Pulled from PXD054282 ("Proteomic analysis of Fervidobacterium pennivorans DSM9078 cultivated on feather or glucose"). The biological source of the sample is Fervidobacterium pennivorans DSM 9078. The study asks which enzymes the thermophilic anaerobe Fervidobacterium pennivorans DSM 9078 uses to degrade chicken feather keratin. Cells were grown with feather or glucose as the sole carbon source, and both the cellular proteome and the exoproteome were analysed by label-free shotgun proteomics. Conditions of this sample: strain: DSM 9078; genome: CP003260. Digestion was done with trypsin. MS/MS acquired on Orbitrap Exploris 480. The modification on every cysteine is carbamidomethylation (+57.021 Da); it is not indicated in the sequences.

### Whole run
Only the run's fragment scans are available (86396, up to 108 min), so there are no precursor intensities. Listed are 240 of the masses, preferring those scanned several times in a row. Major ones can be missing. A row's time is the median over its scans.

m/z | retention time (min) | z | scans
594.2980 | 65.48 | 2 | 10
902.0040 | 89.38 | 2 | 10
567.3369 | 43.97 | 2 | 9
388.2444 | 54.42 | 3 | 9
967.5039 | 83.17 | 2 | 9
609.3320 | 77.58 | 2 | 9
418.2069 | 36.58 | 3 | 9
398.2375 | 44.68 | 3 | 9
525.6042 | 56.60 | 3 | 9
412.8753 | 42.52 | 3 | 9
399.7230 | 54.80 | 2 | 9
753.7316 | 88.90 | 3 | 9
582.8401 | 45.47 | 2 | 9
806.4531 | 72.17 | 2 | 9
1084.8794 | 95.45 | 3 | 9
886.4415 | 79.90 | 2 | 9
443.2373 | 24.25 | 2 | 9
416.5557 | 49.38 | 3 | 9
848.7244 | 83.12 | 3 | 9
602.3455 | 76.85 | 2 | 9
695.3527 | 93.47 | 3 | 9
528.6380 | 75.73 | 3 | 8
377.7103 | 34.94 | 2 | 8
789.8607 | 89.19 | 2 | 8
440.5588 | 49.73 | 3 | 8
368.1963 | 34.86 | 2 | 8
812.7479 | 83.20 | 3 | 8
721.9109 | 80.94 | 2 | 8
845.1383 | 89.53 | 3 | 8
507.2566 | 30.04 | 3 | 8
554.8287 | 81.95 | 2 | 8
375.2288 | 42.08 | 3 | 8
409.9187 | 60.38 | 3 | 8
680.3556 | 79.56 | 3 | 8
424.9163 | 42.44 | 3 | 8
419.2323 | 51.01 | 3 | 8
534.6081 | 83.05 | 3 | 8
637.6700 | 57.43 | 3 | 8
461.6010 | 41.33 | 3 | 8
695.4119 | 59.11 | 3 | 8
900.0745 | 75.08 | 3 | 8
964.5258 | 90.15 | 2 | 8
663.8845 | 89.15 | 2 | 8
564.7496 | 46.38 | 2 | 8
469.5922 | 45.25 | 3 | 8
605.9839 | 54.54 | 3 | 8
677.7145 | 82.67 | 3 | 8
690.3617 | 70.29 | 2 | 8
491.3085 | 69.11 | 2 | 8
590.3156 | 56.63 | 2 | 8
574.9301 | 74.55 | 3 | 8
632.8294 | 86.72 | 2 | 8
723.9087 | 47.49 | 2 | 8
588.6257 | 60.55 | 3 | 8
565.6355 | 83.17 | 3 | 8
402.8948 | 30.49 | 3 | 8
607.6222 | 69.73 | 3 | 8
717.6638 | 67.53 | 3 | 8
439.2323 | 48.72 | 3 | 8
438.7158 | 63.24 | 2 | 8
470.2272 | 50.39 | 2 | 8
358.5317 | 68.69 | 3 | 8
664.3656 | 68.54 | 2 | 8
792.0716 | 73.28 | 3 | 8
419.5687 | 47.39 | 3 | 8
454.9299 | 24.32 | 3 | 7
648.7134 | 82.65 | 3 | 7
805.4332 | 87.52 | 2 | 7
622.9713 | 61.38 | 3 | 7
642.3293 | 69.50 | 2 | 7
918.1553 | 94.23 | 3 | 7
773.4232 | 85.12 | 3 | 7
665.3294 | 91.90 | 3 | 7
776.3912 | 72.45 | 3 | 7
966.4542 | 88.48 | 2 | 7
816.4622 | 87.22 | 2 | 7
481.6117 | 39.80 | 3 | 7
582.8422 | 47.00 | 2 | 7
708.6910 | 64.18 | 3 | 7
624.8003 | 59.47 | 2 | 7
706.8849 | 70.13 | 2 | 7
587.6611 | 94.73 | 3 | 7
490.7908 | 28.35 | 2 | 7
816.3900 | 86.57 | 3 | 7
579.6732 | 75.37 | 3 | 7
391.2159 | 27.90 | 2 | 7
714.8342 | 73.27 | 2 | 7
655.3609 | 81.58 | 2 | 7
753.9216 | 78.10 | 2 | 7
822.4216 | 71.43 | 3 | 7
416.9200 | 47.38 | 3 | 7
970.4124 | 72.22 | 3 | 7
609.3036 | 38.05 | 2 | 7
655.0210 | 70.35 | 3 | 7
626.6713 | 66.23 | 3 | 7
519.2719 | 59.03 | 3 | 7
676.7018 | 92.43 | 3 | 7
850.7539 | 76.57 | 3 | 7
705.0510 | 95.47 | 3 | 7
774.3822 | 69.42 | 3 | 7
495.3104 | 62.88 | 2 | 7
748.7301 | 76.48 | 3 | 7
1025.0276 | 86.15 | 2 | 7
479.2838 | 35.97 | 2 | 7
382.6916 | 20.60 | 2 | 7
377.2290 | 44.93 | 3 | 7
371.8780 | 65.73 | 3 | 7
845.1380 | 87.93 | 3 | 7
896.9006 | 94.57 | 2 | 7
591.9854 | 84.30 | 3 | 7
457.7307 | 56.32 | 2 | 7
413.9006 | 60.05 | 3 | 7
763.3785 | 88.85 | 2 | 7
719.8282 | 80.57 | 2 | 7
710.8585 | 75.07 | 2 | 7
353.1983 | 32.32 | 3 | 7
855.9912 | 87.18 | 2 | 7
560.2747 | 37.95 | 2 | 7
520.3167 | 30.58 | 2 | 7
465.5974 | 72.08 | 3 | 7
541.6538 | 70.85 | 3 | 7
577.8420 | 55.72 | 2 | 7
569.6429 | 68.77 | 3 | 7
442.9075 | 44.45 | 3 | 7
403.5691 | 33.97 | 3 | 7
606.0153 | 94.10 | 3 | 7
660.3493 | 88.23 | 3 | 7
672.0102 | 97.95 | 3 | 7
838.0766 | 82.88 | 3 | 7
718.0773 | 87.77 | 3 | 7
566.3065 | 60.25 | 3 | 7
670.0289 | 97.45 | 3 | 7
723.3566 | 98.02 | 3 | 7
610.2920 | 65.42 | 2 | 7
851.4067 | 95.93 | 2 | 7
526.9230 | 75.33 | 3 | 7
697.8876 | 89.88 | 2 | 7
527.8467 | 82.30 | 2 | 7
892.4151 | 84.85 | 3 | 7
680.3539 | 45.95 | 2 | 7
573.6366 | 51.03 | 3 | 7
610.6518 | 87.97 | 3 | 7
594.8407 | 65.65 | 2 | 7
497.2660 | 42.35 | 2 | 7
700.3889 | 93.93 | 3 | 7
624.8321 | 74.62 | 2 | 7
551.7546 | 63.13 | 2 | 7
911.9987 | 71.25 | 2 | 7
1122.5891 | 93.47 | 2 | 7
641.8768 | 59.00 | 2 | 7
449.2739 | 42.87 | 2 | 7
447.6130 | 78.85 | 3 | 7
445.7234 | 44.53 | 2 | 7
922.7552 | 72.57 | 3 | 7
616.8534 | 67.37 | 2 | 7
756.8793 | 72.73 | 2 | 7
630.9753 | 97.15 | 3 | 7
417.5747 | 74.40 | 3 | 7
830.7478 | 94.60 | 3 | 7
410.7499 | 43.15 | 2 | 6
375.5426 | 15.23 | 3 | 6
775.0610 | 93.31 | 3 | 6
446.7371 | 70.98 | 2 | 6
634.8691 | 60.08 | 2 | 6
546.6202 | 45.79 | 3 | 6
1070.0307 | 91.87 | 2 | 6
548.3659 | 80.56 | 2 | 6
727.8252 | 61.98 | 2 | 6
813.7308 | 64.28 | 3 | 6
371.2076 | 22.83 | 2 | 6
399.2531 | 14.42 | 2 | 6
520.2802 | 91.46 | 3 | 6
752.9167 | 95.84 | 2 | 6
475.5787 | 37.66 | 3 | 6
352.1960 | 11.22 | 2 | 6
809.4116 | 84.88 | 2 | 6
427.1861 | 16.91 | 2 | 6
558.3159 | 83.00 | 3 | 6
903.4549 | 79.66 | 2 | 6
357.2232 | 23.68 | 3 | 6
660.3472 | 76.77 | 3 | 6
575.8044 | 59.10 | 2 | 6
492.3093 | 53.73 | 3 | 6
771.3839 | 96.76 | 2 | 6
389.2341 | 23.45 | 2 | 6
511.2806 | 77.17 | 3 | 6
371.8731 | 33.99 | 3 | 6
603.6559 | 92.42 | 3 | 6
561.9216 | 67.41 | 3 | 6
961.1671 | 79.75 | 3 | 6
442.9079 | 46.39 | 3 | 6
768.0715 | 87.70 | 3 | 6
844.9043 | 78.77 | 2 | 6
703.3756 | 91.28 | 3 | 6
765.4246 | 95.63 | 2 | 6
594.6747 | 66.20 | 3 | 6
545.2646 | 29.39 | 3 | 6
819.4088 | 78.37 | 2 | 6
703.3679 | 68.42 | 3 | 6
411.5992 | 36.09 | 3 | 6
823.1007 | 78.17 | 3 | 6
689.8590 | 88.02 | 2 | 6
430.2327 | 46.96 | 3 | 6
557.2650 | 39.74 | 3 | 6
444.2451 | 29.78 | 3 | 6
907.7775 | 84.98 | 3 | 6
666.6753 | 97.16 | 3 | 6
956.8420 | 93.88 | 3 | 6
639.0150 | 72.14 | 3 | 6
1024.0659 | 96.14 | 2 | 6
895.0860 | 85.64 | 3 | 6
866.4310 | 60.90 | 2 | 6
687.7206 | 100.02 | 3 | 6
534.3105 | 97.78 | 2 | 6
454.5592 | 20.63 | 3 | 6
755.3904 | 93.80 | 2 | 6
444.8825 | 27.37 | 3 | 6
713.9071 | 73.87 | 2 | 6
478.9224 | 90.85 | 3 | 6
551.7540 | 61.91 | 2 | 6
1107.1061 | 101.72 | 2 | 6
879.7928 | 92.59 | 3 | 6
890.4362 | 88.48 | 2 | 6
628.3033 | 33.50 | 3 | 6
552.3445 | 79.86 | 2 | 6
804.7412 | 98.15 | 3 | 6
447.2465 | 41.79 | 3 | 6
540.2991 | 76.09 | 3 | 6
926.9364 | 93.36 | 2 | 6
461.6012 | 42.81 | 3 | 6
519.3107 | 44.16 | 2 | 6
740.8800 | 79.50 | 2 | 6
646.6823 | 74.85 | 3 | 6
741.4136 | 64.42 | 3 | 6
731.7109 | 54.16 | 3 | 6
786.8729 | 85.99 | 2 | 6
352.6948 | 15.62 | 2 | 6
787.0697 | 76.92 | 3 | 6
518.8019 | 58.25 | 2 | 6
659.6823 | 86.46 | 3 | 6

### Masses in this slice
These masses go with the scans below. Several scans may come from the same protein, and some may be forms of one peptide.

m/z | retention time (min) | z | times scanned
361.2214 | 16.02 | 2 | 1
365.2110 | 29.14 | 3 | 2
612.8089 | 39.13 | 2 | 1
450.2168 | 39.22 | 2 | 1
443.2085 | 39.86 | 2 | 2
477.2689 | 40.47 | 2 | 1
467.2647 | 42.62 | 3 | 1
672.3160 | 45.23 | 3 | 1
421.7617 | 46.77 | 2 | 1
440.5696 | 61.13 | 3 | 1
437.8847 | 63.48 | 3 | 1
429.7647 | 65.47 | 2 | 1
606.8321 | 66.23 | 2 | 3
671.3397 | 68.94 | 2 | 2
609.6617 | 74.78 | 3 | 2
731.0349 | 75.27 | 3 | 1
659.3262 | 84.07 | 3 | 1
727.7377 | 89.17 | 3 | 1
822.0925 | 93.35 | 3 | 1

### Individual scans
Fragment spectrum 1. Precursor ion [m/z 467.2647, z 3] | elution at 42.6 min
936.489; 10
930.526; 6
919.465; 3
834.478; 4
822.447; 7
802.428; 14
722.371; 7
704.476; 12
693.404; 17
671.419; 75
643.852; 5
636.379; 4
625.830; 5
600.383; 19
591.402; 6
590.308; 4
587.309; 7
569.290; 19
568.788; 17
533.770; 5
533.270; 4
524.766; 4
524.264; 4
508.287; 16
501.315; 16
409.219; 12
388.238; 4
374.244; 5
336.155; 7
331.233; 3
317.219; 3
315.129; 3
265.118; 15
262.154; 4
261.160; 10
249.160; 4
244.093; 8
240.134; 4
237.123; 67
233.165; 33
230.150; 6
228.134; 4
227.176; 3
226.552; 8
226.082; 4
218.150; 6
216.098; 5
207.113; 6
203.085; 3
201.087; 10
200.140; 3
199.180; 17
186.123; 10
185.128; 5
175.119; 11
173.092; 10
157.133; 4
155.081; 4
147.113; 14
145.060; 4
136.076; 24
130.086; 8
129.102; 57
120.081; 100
Leading candidate: LLNEKGEDLAGLK 90%
Peak assignments:
mz,ion
129.102,y_1-H2O
130.086,y_1-NH3
147.113,y_1
199.180,a_2
227.176,b_2
317.219,y_3
533.770,b_10-NH3²⁺
587.309,y_11²⁺
643.852,y_12²⁺
802.428,y_8
930.526,y_9
Likely also present: FLAENEGKVFSR (3+, m/z 466.24): y_1 175.119, b_2 261.160, y_3 409.219, y_4 508.287, y_5 636.379, y_6 693.404, y_7 822.447, y_8 936.489

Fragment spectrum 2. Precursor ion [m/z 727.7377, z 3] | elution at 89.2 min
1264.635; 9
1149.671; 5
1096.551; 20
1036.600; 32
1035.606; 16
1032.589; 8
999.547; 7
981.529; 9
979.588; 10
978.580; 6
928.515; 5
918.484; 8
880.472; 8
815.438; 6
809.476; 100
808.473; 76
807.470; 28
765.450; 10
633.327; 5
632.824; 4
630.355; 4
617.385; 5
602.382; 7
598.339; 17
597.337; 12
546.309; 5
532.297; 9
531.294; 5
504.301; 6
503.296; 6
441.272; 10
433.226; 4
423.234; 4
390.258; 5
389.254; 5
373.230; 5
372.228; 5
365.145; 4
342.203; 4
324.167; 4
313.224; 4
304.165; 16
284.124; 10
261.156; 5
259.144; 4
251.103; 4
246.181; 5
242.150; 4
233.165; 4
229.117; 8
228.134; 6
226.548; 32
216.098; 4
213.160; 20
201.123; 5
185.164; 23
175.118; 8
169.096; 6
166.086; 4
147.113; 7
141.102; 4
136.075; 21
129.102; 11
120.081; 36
Leading candidate: IQNVASQTNLLALNAAIEAAR 90%
Peak assignments:
mz,ion
175.118,y_1
242.150,b_2
630.355,y_6
815.438,y_8
928.515,y_9
981.529,y_10-H2O
999.547,y_10

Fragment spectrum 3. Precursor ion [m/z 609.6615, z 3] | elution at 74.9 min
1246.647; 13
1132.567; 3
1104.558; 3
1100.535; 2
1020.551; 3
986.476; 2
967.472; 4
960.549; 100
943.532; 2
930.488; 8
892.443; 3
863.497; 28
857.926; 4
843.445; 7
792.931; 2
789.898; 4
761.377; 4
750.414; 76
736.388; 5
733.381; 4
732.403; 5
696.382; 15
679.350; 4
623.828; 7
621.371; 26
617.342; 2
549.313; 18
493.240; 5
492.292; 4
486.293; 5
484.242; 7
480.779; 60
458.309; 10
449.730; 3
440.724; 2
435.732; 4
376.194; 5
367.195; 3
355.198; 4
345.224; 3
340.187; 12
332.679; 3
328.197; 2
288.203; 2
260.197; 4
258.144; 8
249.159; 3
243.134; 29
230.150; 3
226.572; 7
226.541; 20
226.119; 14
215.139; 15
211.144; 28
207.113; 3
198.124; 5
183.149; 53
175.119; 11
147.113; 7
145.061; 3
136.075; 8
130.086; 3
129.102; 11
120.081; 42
Leading candidate: IEIPQPEKFQMPEIK 95%
Peak assignments:
mz,ion
120.081,imm. F
129.102,y_1-H2O
130.086,y_1-NH3
147.113,y_1
215.139,a_2
243.134,b_2
260.197,y_2
486.293,y_4
617.342,y_5
623.828,y_10²⁺
679.350,y_11-NH3²⁺
736.388,y_12²⁺
792.931,y_13²⁺
1020.551,y_8
1132.567,y_9-NH3
1246.647,y_10

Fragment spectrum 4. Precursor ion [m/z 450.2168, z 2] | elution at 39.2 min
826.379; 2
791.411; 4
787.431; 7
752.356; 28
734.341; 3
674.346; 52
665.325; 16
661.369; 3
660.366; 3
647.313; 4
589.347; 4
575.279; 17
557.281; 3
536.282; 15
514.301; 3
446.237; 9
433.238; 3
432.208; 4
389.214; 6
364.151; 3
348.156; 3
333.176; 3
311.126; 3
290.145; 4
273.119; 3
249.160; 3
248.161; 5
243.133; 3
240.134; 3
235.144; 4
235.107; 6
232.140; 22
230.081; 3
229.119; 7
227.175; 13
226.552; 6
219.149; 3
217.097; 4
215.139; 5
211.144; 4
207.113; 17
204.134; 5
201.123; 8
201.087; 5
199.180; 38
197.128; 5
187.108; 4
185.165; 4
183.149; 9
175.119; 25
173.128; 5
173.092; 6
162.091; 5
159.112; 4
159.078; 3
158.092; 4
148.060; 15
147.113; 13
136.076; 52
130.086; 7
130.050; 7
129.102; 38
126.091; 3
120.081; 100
Leading candidate: FSEFVDR 99%
Peak assignments:
mz,ion
120.081,imm. F
158.092,y_1-NH3
175.119,y_1
207.113,a_2
217.097,b_2-H2O
235.107,b_2
273.119,y_2-NH3
290.145,y_2
364.151,b_3
389.214,y_3
536.282,y_4
647.313,y_5-H2O
665.325,y_5
734.341,y_6-H2O
752.356,y_6

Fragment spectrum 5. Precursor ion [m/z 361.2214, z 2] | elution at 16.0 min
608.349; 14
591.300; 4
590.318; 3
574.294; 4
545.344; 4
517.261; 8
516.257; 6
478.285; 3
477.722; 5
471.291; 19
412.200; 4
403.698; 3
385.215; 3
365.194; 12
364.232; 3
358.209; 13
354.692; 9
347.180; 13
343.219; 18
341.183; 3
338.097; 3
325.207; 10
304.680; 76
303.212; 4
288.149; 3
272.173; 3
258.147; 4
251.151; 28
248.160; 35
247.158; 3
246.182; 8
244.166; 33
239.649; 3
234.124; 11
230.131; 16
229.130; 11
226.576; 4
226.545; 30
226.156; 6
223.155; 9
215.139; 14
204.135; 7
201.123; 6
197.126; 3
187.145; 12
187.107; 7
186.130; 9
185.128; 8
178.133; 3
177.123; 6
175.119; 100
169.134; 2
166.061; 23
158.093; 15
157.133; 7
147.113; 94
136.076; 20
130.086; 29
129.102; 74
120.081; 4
Leading candidate: unassigned

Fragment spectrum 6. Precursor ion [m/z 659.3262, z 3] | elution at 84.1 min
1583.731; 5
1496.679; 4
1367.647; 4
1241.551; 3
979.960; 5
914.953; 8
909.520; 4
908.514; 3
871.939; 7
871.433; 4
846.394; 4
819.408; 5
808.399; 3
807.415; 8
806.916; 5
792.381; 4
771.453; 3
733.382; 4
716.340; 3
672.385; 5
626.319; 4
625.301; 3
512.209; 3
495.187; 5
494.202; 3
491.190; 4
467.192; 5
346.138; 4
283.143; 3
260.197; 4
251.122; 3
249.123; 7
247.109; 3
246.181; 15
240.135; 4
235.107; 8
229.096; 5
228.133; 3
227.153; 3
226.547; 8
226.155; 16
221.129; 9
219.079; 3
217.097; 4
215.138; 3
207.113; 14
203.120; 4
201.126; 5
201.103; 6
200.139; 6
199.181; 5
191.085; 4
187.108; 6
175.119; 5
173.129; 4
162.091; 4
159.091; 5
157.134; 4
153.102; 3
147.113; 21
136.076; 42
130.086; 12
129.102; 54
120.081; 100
Leading candidate: FSEFVDRYITEVEDVK 99%
Peak assignments:
mz,ion
120.081,imm. F
129.102,y_1-H2O
130.086,y_1-NH3
136.076,imm. Y
147.113,y_1
207.113,a_2
215.138,IT internal
217.097,b_2-H2O
235.107,b_2
246.181,y_2
346.138,b_3-H2O
733.382,y_12²⁺
806.916,y_13²⁺
807.415,y_13²⁺ iso1
819.408,y_7
871.433,y_14²⁺
871.939,y_14²⁺ iso1
914.953,y_15²⁺

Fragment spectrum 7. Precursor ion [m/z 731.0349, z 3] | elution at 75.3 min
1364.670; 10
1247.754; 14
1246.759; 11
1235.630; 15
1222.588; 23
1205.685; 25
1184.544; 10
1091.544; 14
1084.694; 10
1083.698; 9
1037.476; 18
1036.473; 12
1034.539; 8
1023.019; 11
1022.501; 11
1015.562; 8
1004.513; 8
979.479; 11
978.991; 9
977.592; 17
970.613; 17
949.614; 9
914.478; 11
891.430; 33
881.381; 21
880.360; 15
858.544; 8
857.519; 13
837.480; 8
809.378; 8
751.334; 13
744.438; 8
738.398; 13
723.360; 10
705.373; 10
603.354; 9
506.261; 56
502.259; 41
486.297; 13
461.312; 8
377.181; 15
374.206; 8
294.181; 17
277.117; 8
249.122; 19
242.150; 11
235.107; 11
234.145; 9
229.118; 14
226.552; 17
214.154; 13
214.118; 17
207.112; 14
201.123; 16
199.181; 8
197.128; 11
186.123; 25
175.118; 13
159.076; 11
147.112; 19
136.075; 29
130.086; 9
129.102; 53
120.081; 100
Compared with scan 6, the neutral mass is about 215.13 Da heavier. Recurring here: that scan's b_2 and y_1. Moved by the same mass, divided by the ion's charge: scan 6's y_2 to 461.312 (y_4 here), y_7 to 1034.539 (y_9 here), y_13²⁺ to 914.478 (y_15²⁺ here), y_14²⁺ to 978.991 (y_16²⁺ here), y_15²⁺ to 1022.501 (y_17²⁺ here).
Leading candidate: FSEFVDRYITEVEDVKSK 90%
Peak assignments:
mz,ion
120.081,imm. F
129.102,y_1-H2O
130.086,y_1-NH3
136.075,imm. Y
147.112,y_1
207.112,a_2
234.145,y_2
235.107,b_2
461.312,y_4
705.373,y_6
914.478,y_15²⁺
978.991,y_16²⁺
979.479,b_16²⁺
1022.501,y_17²⁺
1034.539,y_9

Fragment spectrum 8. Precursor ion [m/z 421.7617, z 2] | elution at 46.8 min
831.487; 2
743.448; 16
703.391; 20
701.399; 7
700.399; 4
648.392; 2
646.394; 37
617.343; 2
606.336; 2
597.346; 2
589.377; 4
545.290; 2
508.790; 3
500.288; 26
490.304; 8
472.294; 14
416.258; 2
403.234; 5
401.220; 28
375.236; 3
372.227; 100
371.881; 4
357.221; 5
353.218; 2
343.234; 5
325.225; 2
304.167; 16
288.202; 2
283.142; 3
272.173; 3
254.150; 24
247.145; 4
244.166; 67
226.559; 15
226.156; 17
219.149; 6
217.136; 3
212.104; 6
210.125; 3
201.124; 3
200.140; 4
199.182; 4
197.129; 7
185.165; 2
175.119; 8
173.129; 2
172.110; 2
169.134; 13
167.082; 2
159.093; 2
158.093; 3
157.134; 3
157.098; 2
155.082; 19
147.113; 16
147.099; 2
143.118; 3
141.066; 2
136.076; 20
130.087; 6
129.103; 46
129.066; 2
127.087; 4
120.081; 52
Leading candidate: VPGVFVPK 99%
Peak assignments:
mz,ion
120.081,imm. F
127.087,PG-CO internal
129.103,y_1-H2O
130.087,y_1-NH3
147.113,y_1
155.082,PG internal
157.098,GV internal
169.134,a_2
197.129,b_2
219.149,VF-CO internal
226.156,a_3
244.166,y_2
247.145,VF internal
254.150,b_3
304.167,GVF internal
325.225,y_3-H2O
343.234,y_3
353.218,b_4
372.227,y_7²⁺
401.220,PGVF internal
403.234,GVFV internal
472.294,y_4-H2O
490.304,y_4
500.288,b_5
589.377,y_5
646.394,y_6
743.448,y_7

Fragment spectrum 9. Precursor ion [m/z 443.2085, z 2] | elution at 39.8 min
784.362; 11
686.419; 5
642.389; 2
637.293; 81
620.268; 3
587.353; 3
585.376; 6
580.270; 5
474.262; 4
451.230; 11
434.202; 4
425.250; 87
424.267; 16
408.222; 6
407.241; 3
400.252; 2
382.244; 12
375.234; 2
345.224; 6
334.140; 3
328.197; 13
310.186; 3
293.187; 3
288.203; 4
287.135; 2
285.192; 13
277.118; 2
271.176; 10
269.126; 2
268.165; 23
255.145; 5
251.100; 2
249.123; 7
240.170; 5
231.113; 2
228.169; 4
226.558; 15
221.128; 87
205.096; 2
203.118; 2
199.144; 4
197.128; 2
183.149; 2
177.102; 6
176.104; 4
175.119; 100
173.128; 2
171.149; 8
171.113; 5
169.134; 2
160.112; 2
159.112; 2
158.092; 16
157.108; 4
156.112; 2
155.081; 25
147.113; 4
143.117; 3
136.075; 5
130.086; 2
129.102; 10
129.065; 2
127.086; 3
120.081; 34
Leading candidate: TFGEFER 99%
Peak assignments:
mz,ion
120.081,imm. F
157.108,y_1-H2O
158.092,y_1-NH3
175.119,y_1
177.102,FG-CO internal
205.096,FG internal
221.128,a_2
231.113,b_2-H2O
249.123,b_2
277.118,EF internal
287.135,y_2-NH3
334.140,FGE internal
434.202,precursor-H2O²⁺
451.230,y_3
580.270,y_4
620.268,y_5-NH3
637.293,y_5
784.362,y_6

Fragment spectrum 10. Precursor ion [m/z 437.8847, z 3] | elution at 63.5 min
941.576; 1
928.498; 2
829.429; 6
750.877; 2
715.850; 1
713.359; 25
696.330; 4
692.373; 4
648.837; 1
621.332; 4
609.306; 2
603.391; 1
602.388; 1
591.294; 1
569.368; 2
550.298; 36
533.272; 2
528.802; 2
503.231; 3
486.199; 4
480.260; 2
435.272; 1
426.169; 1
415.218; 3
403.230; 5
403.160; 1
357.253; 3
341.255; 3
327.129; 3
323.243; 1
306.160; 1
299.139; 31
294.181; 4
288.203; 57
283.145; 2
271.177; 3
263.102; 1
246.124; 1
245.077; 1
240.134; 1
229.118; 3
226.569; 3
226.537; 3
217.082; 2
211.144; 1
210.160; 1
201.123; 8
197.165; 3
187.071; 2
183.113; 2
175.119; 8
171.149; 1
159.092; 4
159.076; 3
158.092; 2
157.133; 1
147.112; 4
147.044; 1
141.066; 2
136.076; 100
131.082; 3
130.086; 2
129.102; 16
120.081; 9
Leading candidate: KMENISEWFK 90%
Peak assignments:
mz,ion
120.081,imm. F
129.102,y_1-H2O
130.086,y_1-NH3
147.112,y_1
159.092,imm. W
294.181,y_2
480.260,y_3
486.199,b_4-NH3
503.231,b_4
591.294,y_4-H2O
609.306,y_4
696.330,y_5

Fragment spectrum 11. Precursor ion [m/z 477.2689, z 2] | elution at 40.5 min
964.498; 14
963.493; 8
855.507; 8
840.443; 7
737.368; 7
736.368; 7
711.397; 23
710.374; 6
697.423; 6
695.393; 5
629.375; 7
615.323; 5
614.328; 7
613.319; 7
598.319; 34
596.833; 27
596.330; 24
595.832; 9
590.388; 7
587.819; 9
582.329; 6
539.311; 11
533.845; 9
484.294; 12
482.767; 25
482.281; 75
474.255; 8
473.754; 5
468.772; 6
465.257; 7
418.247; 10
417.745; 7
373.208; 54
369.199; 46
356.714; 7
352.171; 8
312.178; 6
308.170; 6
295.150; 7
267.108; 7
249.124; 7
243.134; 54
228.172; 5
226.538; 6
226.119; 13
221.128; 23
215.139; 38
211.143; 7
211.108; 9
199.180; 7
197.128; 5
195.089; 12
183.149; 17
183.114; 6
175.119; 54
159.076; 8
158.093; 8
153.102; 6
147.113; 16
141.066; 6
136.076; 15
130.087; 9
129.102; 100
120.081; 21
Relative to scan 3, the neutral mass is about 873.44 Da lighter. The peaks in common include that scan's b_2 and y_1. Shifted by that mass: scan 3's y_10 to 373.208 (y_3 here).
Leading candidate: IEIPQPEK 99%
Peak assignments:
mz,ion
129.102,y_1-H2O
130.087,y_1-NH3
147.113,y_1
215.139,a_2
243.134,b_2
373.208,y_3
598.319,y_5
711.397,y_6
840.443,y_7

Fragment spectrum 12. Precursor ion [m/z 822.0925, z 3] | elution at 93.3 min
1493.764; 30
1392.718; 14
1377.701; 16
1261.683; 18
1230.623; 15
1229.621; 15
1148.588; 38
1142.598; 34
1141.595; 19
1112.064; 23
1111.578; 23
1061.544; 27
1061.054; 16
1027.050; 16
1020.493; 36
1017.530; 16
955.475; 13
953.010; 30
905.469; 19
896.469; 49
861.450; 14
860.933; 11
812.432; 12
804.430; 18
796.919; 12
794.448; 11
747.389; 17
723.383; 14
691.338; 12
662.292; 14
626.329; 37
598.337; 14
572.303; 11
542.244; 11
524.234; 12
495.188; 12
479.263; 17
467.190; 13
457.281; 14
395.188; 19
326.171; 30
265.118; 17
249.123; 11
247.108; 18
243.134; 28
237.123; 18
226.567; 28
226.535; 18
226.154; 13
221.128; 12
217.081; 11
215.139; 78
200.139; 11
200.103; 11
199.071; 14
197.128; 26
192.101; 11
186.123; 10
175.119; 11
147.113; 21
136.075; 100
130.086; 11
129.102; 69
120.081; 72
Leading candidate: ELTSEIAQVTMIKDTLENSVSR 99%
Peak assignments:
mz,ion
175.119,y_1
215.139,a_2
243.134,b_2
326.171,b_3-H2O
542.244,b_5-H2O
691.338,y_6
747.389,y_13²⁺
796.919,y_14²⁺
804.430,y_7
896.469,y_16²⁺
905.469,y_8
953.010,y_17²⁺
1017.530,y_18²⁺
1020.493,y_9
1061.054,y_19²⁺
1111.578,y_20²⁺
1148.588,y_10
1261.683,y_11
1392.718,y_12
1493.764,y_13

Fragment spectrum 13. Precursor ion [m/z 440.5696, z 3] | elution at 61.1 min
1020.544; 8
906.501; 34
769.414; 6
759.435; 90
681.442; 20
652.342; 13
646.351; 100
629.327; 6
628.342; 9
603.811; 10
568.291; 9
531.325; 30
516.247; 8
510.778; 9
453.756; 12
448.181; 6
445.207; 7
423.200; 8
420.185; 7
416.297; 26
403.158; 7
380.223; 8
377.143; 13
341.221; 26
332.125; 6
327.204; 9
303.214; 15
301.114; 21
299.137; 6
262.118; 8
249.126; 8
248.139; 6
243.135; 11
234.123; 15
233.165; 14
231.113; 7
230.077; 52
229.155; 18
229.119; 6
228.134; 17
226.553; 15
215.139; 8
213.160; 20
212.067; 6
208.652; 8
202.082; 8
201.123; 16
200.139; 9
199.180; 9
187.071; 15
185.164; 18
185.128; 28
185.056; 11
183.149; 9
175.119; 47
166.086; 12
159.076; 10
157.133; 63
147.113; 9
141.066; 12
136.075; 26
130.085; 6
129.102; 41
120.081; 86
Leading candidate: LADNFLDDIKR 99%
Peak assignments:
mz,ion
120.081,imm. F
157.133,a_2
159.076,AD-CO internal
175.119,y_1
185.128,b_2
187.071,AD internal
200.139,y_3-NH3²⁺
201.123,LD-CO internal
202.082,DN-CO internal
208.652,y_3²⁺
229.119,LD internal
230.077,DN internal
234.123,NF-CO internal
262.118,NF internal
301.114,ADN internal
303.214,y_2
377.143,DNF internal
380.223,y_6²⁺
416.297,y_3
448.181,ADNF internal
453.756,y_7²⁺
510.778,y_8²⁺
531.325,y_4
568.291,y_9²⁺
603.811,y_10²⁺
628.342,y_5-H2O
629.327,y_5-NH3
646.351,y_5
759.435,y_6
906.501,y_7
1020.544,y_8

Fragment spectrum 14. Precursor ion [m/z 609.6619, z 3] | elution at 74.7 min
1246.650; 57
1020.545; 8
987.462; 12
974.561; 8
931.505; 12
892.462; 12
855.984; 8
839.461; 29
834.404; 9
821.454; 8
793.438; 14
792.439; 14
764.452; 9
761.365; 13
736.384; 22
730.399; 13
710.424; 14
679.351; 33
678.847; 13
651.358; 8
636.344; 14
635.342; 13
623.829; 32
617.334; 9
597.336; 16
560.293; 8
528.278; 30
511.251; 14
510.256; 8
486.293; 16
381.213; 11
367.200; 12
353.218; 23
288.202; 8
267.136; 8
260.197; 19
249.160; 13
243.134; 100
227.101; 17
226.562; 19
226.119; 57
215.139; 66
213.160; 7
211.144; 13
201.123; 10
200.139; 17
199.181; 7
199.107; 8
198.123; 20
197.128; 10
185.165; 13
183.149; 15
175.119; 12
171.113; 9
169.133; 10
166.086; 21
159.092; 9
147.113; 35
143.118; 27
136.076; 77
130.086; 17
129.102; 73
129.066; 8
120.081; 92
The same precursor as scan 3 and at about the same time. Recurring here: that scan's y_1, y_2, y_4, y_5, y_8, y_10, y_10²⁺ and y_12²⁺.
Leading candidate: IEIPQPEKFQMPEIK 99%
Peak assignments:
mz,ion
120.081,imm. F
129.102,y_1-H2O
130.086,y_1-NH3
147.113,y_1
215.139,a_2
243.134,b_2
260.197,y_2
486.293,y_4
617.334,y_5
623.829,y_10²⁺
678.847,y_11-H2O²⁺
679.351,y_11-NH3²⁺
736.384,y_12²⁺
761.365,PEKFQM internal
892.462,y_7
1020.545,y_8
1246.650,y_10

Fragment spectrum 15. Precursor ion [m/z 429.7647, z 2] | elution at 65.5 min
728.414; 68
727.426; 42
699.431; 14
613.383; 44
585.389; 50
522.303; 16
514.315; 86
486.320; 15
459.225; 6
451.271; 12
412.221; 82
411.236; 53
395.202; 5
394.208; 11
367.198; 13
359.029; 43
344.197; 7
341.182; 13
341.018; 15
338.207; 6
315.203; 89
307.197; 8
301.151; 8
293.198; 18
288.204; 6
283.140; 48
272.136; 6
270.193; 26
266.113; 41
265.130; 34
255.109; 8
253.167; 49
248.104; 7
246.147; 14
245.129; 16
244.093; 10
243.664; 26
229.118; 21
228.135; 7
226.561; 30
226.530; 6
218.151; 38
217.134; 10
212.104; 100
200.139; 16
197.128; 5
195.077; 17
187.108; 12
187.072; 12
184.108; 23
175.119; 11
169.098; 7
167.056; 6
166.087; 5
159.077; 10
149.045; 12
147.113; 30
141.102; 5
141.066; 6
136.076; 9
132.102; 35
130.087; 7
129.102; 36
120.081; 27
Leading candidate: IRPFVNL 95%
Peak assignments:
mz,ion
120.081,imm. F
132.102,y_1
228.135,y_2-H2O
229.118,y_2-NH3
246.147,y_2
253.167,b_2-NH3
270.193,b_2
307.197,b_5²⁺
344.197,PFV internal
486.320,a_4
514.315,b_4
585.389,a_5
613.383,b_5
699.431,a_6
727.426,b_6
728.414,y_6-NH3

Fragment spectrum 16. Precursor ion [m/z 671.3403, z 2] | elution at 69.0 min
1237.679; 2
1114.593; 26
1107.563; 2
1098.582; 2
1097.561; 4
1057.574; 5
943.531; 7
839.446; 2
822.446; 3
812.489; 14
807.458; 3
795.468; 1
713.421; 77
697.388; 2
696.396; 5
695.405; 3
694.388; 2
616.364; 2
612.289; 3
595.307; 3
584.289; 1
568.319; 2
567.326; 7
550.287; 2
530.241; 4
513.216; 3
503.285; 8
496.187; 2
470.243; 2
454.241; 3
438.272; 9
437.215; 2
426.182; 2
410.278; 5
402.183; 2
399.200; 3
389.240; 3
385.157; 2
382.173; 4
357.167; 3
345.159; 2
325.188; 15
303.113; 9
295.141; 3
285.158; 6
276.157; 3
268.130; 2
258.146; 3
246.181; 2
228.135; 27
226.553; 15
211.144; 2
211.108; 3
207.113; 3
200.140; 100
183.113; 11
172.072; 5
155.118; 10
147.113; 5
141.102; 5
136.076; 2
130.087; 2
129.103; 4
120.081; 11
Leading candidate: FSNGELVSFDVK 90%
Peak assignments:
mz,ion
120.081,imm. F
129.103,y_1-H2O
130.087,y_1-NH3
147.113,y_1
207.113,a_2
246.181,y_2
595.307,y_5
807.458,y_7
1107.563,y_10

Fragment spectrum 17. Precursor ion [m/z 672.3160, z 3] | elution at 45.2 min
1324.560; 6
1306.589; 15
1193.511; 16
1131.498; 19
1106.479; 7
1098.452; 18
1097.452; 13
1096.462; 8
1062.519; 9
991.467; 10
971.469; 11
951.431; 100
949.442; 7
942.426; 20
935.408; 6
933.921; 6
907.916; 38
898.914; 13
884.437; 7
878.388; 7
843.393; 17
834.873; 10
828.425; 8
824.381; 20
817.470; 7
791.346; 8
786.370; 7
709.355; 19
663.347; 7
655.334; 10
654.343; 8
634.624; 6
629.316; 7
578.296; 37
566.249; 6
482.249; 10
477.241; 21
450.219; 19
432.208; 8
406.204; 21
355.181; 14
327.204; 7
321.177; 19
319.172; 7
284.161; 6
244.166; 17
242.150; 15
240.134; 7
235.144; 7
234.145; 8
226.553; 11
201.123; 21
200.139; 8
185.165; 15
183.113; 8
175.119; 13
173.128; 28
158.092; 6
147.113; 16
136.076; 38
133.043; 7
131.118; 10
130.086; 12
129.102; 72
Leading candidate: LSENLRDYAEDMKESSK 99%
Peak assignments:
mz,ion
129.102,y_1-H2O
130.086,y_1-NH3
136.076,imm. Y
147.113,y_1
173.128,a_2
183.113,b_2-H2O
201.123,b_2
234.145,y_2
321.177,y_3
355.181,y_6²⁺
406.204,b_7-NH3²⁺
432.208,y_4-H2O
450.219,y_4
634.624,y_16³⁺
709.355,y_6
786.370,y_13²⁺
824.381,y_7
828.425,b_7
834.873,y_14-NH3²⁺
843.393,y_14²⁺
898.914,y_15-H2O²⁺
907.916,y_15²⁺
935.408,y_8-H2O
942.426,y_16-H2O²⁺
951.431,y_16²⁺
1062.519,b_9
1306.589,b_11

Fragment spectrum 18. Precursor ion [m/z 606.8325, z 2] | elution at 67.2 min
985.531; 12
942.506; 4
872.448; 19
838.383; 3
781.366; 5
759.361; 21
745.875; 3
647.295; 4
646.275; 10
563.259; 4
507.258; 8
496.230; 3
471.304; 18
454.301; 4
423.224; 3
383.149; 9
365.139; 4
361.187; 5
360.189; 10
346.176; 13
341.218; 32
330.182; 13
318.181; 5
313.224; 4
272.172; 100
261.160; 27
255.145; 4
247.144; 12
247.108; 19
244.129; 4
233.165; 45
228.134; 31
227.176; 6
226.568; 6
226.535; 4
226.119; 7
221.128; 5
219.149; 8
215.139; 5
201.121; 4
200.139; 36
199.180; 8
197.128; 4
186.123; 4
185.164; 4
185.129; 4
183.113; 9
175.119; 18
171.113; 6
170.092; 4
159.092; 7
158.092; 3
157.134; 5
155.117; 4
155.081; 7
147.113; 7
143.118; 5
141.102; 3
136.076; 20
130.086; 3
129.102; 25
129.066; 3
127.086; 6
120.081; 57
Leading candidate: NLLILSGDDPR 99%
Peak assignments:
mz,ion
158.092,y_1-NH3
175.119,y_1
200.139,a_2
228.134,b_2
255.145,y_2-NH3
272.172,y_2
313.224,a_3
341.218,b_3
454.301,b_4
646.275,y_6
759.361,y_7
872.448,y_8
985.531,y_9

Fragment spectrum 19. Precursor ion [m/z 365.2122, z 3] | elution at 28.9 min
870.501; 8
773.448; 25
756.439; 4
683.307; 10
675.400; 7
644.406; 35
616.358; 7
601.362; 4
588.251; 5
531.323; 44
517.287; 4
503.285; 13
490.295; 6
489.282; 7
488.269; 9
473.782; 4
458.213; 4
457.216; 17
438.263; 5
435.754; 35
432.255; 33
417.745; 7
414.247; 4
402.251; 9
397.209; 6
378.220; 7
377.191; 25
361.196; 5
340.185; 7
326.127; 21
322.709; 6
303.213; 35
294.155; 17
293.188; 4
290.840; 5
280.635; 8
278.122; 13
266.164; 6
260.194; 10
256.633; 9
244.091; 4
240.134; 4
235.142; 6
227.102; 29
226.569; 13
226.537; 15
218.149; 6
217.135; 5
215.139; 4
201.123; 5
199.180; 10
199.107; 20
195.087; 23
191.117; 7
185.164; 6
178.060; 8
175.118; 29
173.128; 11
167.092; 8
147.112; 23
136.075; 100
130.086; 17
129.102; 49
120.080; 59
Leading candidate: FASIKESIAK 80%
Peak assignments:
mz,ion
120.080,imm. F
129.102,y_1-H2O
130.086,y_1-NH3
147.112,y_1
191.117,a_2
201.123,y_2-NH3
218.149,y_2
438.263,y_8²⁺
473.782,y_9²⁺
675.400,y_6

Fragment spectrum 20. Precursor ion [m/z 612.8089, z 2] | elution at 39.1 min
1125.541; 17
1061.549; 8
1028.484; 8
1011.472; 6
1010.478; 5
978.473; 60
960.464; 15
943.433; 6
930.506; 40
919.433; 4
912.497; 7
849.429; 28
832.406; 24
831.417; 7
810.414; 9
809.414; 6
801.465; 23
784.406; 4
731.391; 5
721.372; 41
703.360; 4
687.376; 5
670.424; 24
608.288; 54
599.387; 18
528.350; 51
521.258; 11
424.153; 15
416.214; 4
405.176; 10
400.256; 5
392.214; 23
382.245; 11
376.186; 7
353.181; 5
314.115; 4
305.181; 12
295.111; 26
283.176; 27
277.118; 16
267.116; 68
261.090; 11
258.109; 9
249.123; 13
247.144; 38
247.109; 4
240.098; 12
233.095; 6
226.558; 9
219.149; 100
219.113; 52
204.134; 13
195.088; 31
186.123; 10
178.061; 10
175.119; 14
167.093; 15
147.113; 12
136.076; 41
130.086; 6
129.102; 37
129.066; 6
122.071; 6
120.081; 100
Leading candidate: VFEQLSESTGK 99%
Peak assignments:
mz,ion
120.081,imm. F
129.102,y_1-H2O
130.086,y_1-NH3
147.113,y_1
186.123,y_2-H2O
204.134,y_2
219.149,a_2
240.098,EQ-H2O internal
247.144,b_2
249.123,FE-CO internal
258.109,EQ internal
277.118,FE internal
305.181,y_3
376.186,b_3
392.214,y_4
405.176,FEQ internal
416.214,y_8-H2O²⁺
521.258,y_5
608.288,y_6
703.360,y_7-H2O
721.372,y_7
831.417,y_8-H2O
832.406,y_8-NH3
849.429,y_8
960.464,y_9-H2O
978.473,y_9
1125.541,y_10

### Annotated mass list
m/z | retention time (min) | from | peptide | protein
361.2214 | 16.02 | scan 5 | unlabelled | -
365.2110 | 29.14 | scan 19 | FASIKESIAK (uncertain) | Methyl-accepting chemotaxis protein (H9U9Y1), if the peptide is right
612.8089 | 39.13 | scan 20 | VFEQLSESTGK | Methyl-accepting chemotaxis protein (H9U9Y1)
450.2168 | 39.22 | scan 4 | FSEFVDR | Methyl-accepting chemotaxis protein (H9U9Y1)
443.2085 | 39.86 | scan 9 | TFGEFER | Methyl-accepting chemotaxis protein (H9U9Y1)
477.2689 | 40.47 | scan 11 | IEIPQPEK | Methyl-accepting chemotaxis protein (H9U9Y1)
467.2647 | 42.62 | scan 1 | LLNEKGEDLAGLK | Methylenetetrahydrofolate reductase (H9UED2)
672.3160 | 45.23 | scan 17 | LSENLRDYAEDMKESSK | Methyl-accepting chemotaxis protein (H9U9Y1)
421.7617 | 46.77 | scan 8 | VPGVFVPK | Methylenetetrahydrofolate reductase (H9UED2)
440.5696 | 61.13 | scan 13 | LADNFLDDIKR | Methyl-accepting chemotaxis protein (H9U9Y1)
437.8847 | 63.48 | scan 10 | KMENISEWFK | Methyl-accepting chemotaxis protein (H9U9Y1)
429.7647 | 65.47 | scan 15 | IRPFVNL | Methyl-accepting chemotaxis protein (H9U9Y1)
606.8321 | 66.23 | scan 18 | NLLILSGDDPR | Methylenetetrahydrofolate reductase (H9UED2)
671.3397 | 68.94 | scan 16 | FSNGELVSFDVK | Methyl-accepting chemotaxis protein (H9U9Y1)
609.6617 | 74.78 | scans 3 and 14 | IEIPQPEKFQMPEIK | Methyl-accepting chemotaxis protein (H9U9Y1)
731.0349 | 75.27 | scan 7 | FSEFVDRYITEVEDVKSK | Methyl-accepting chemotaxis protein (H9U9Y1)
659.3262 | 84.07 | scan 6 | FSEFVDRYITEVEDVK | Methyl-accepting chemotaxis protein (H9U9Y1)
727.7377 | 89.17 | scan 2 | IQNVASQTNLLALNAAIEAAR | Methyl-accepting chemotaxis protein (H9U9Y1)
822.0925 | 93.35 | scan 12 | ELTSEIAQVTMIKDTLENSVSR | Methyl-accepting chemotaxis protein (H9U9Y1)

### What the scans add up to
- Scans 1, 8 and 18: 3 peptides of Methylenetetrahydrofolate reductase (Ferpe_1824, H9UED2). These scans cover residues 100-110, 134-146 and 232-239 of its 295 residues.
- Scans 2, 3, 4, 6, 7, 9, 10, 11, 12, 13, 14, 15, 16, 17 and 20: 14 peptides of Methyl-accepting chemotaxis protein (Ferpe_0173, H9U9Y1). These scans cover residues 181-187, 270-280, 357-371, 426-444, 452-508, 589-609, 739-749 and 756-765 of its 767 residues. Scan 19 may belong here too.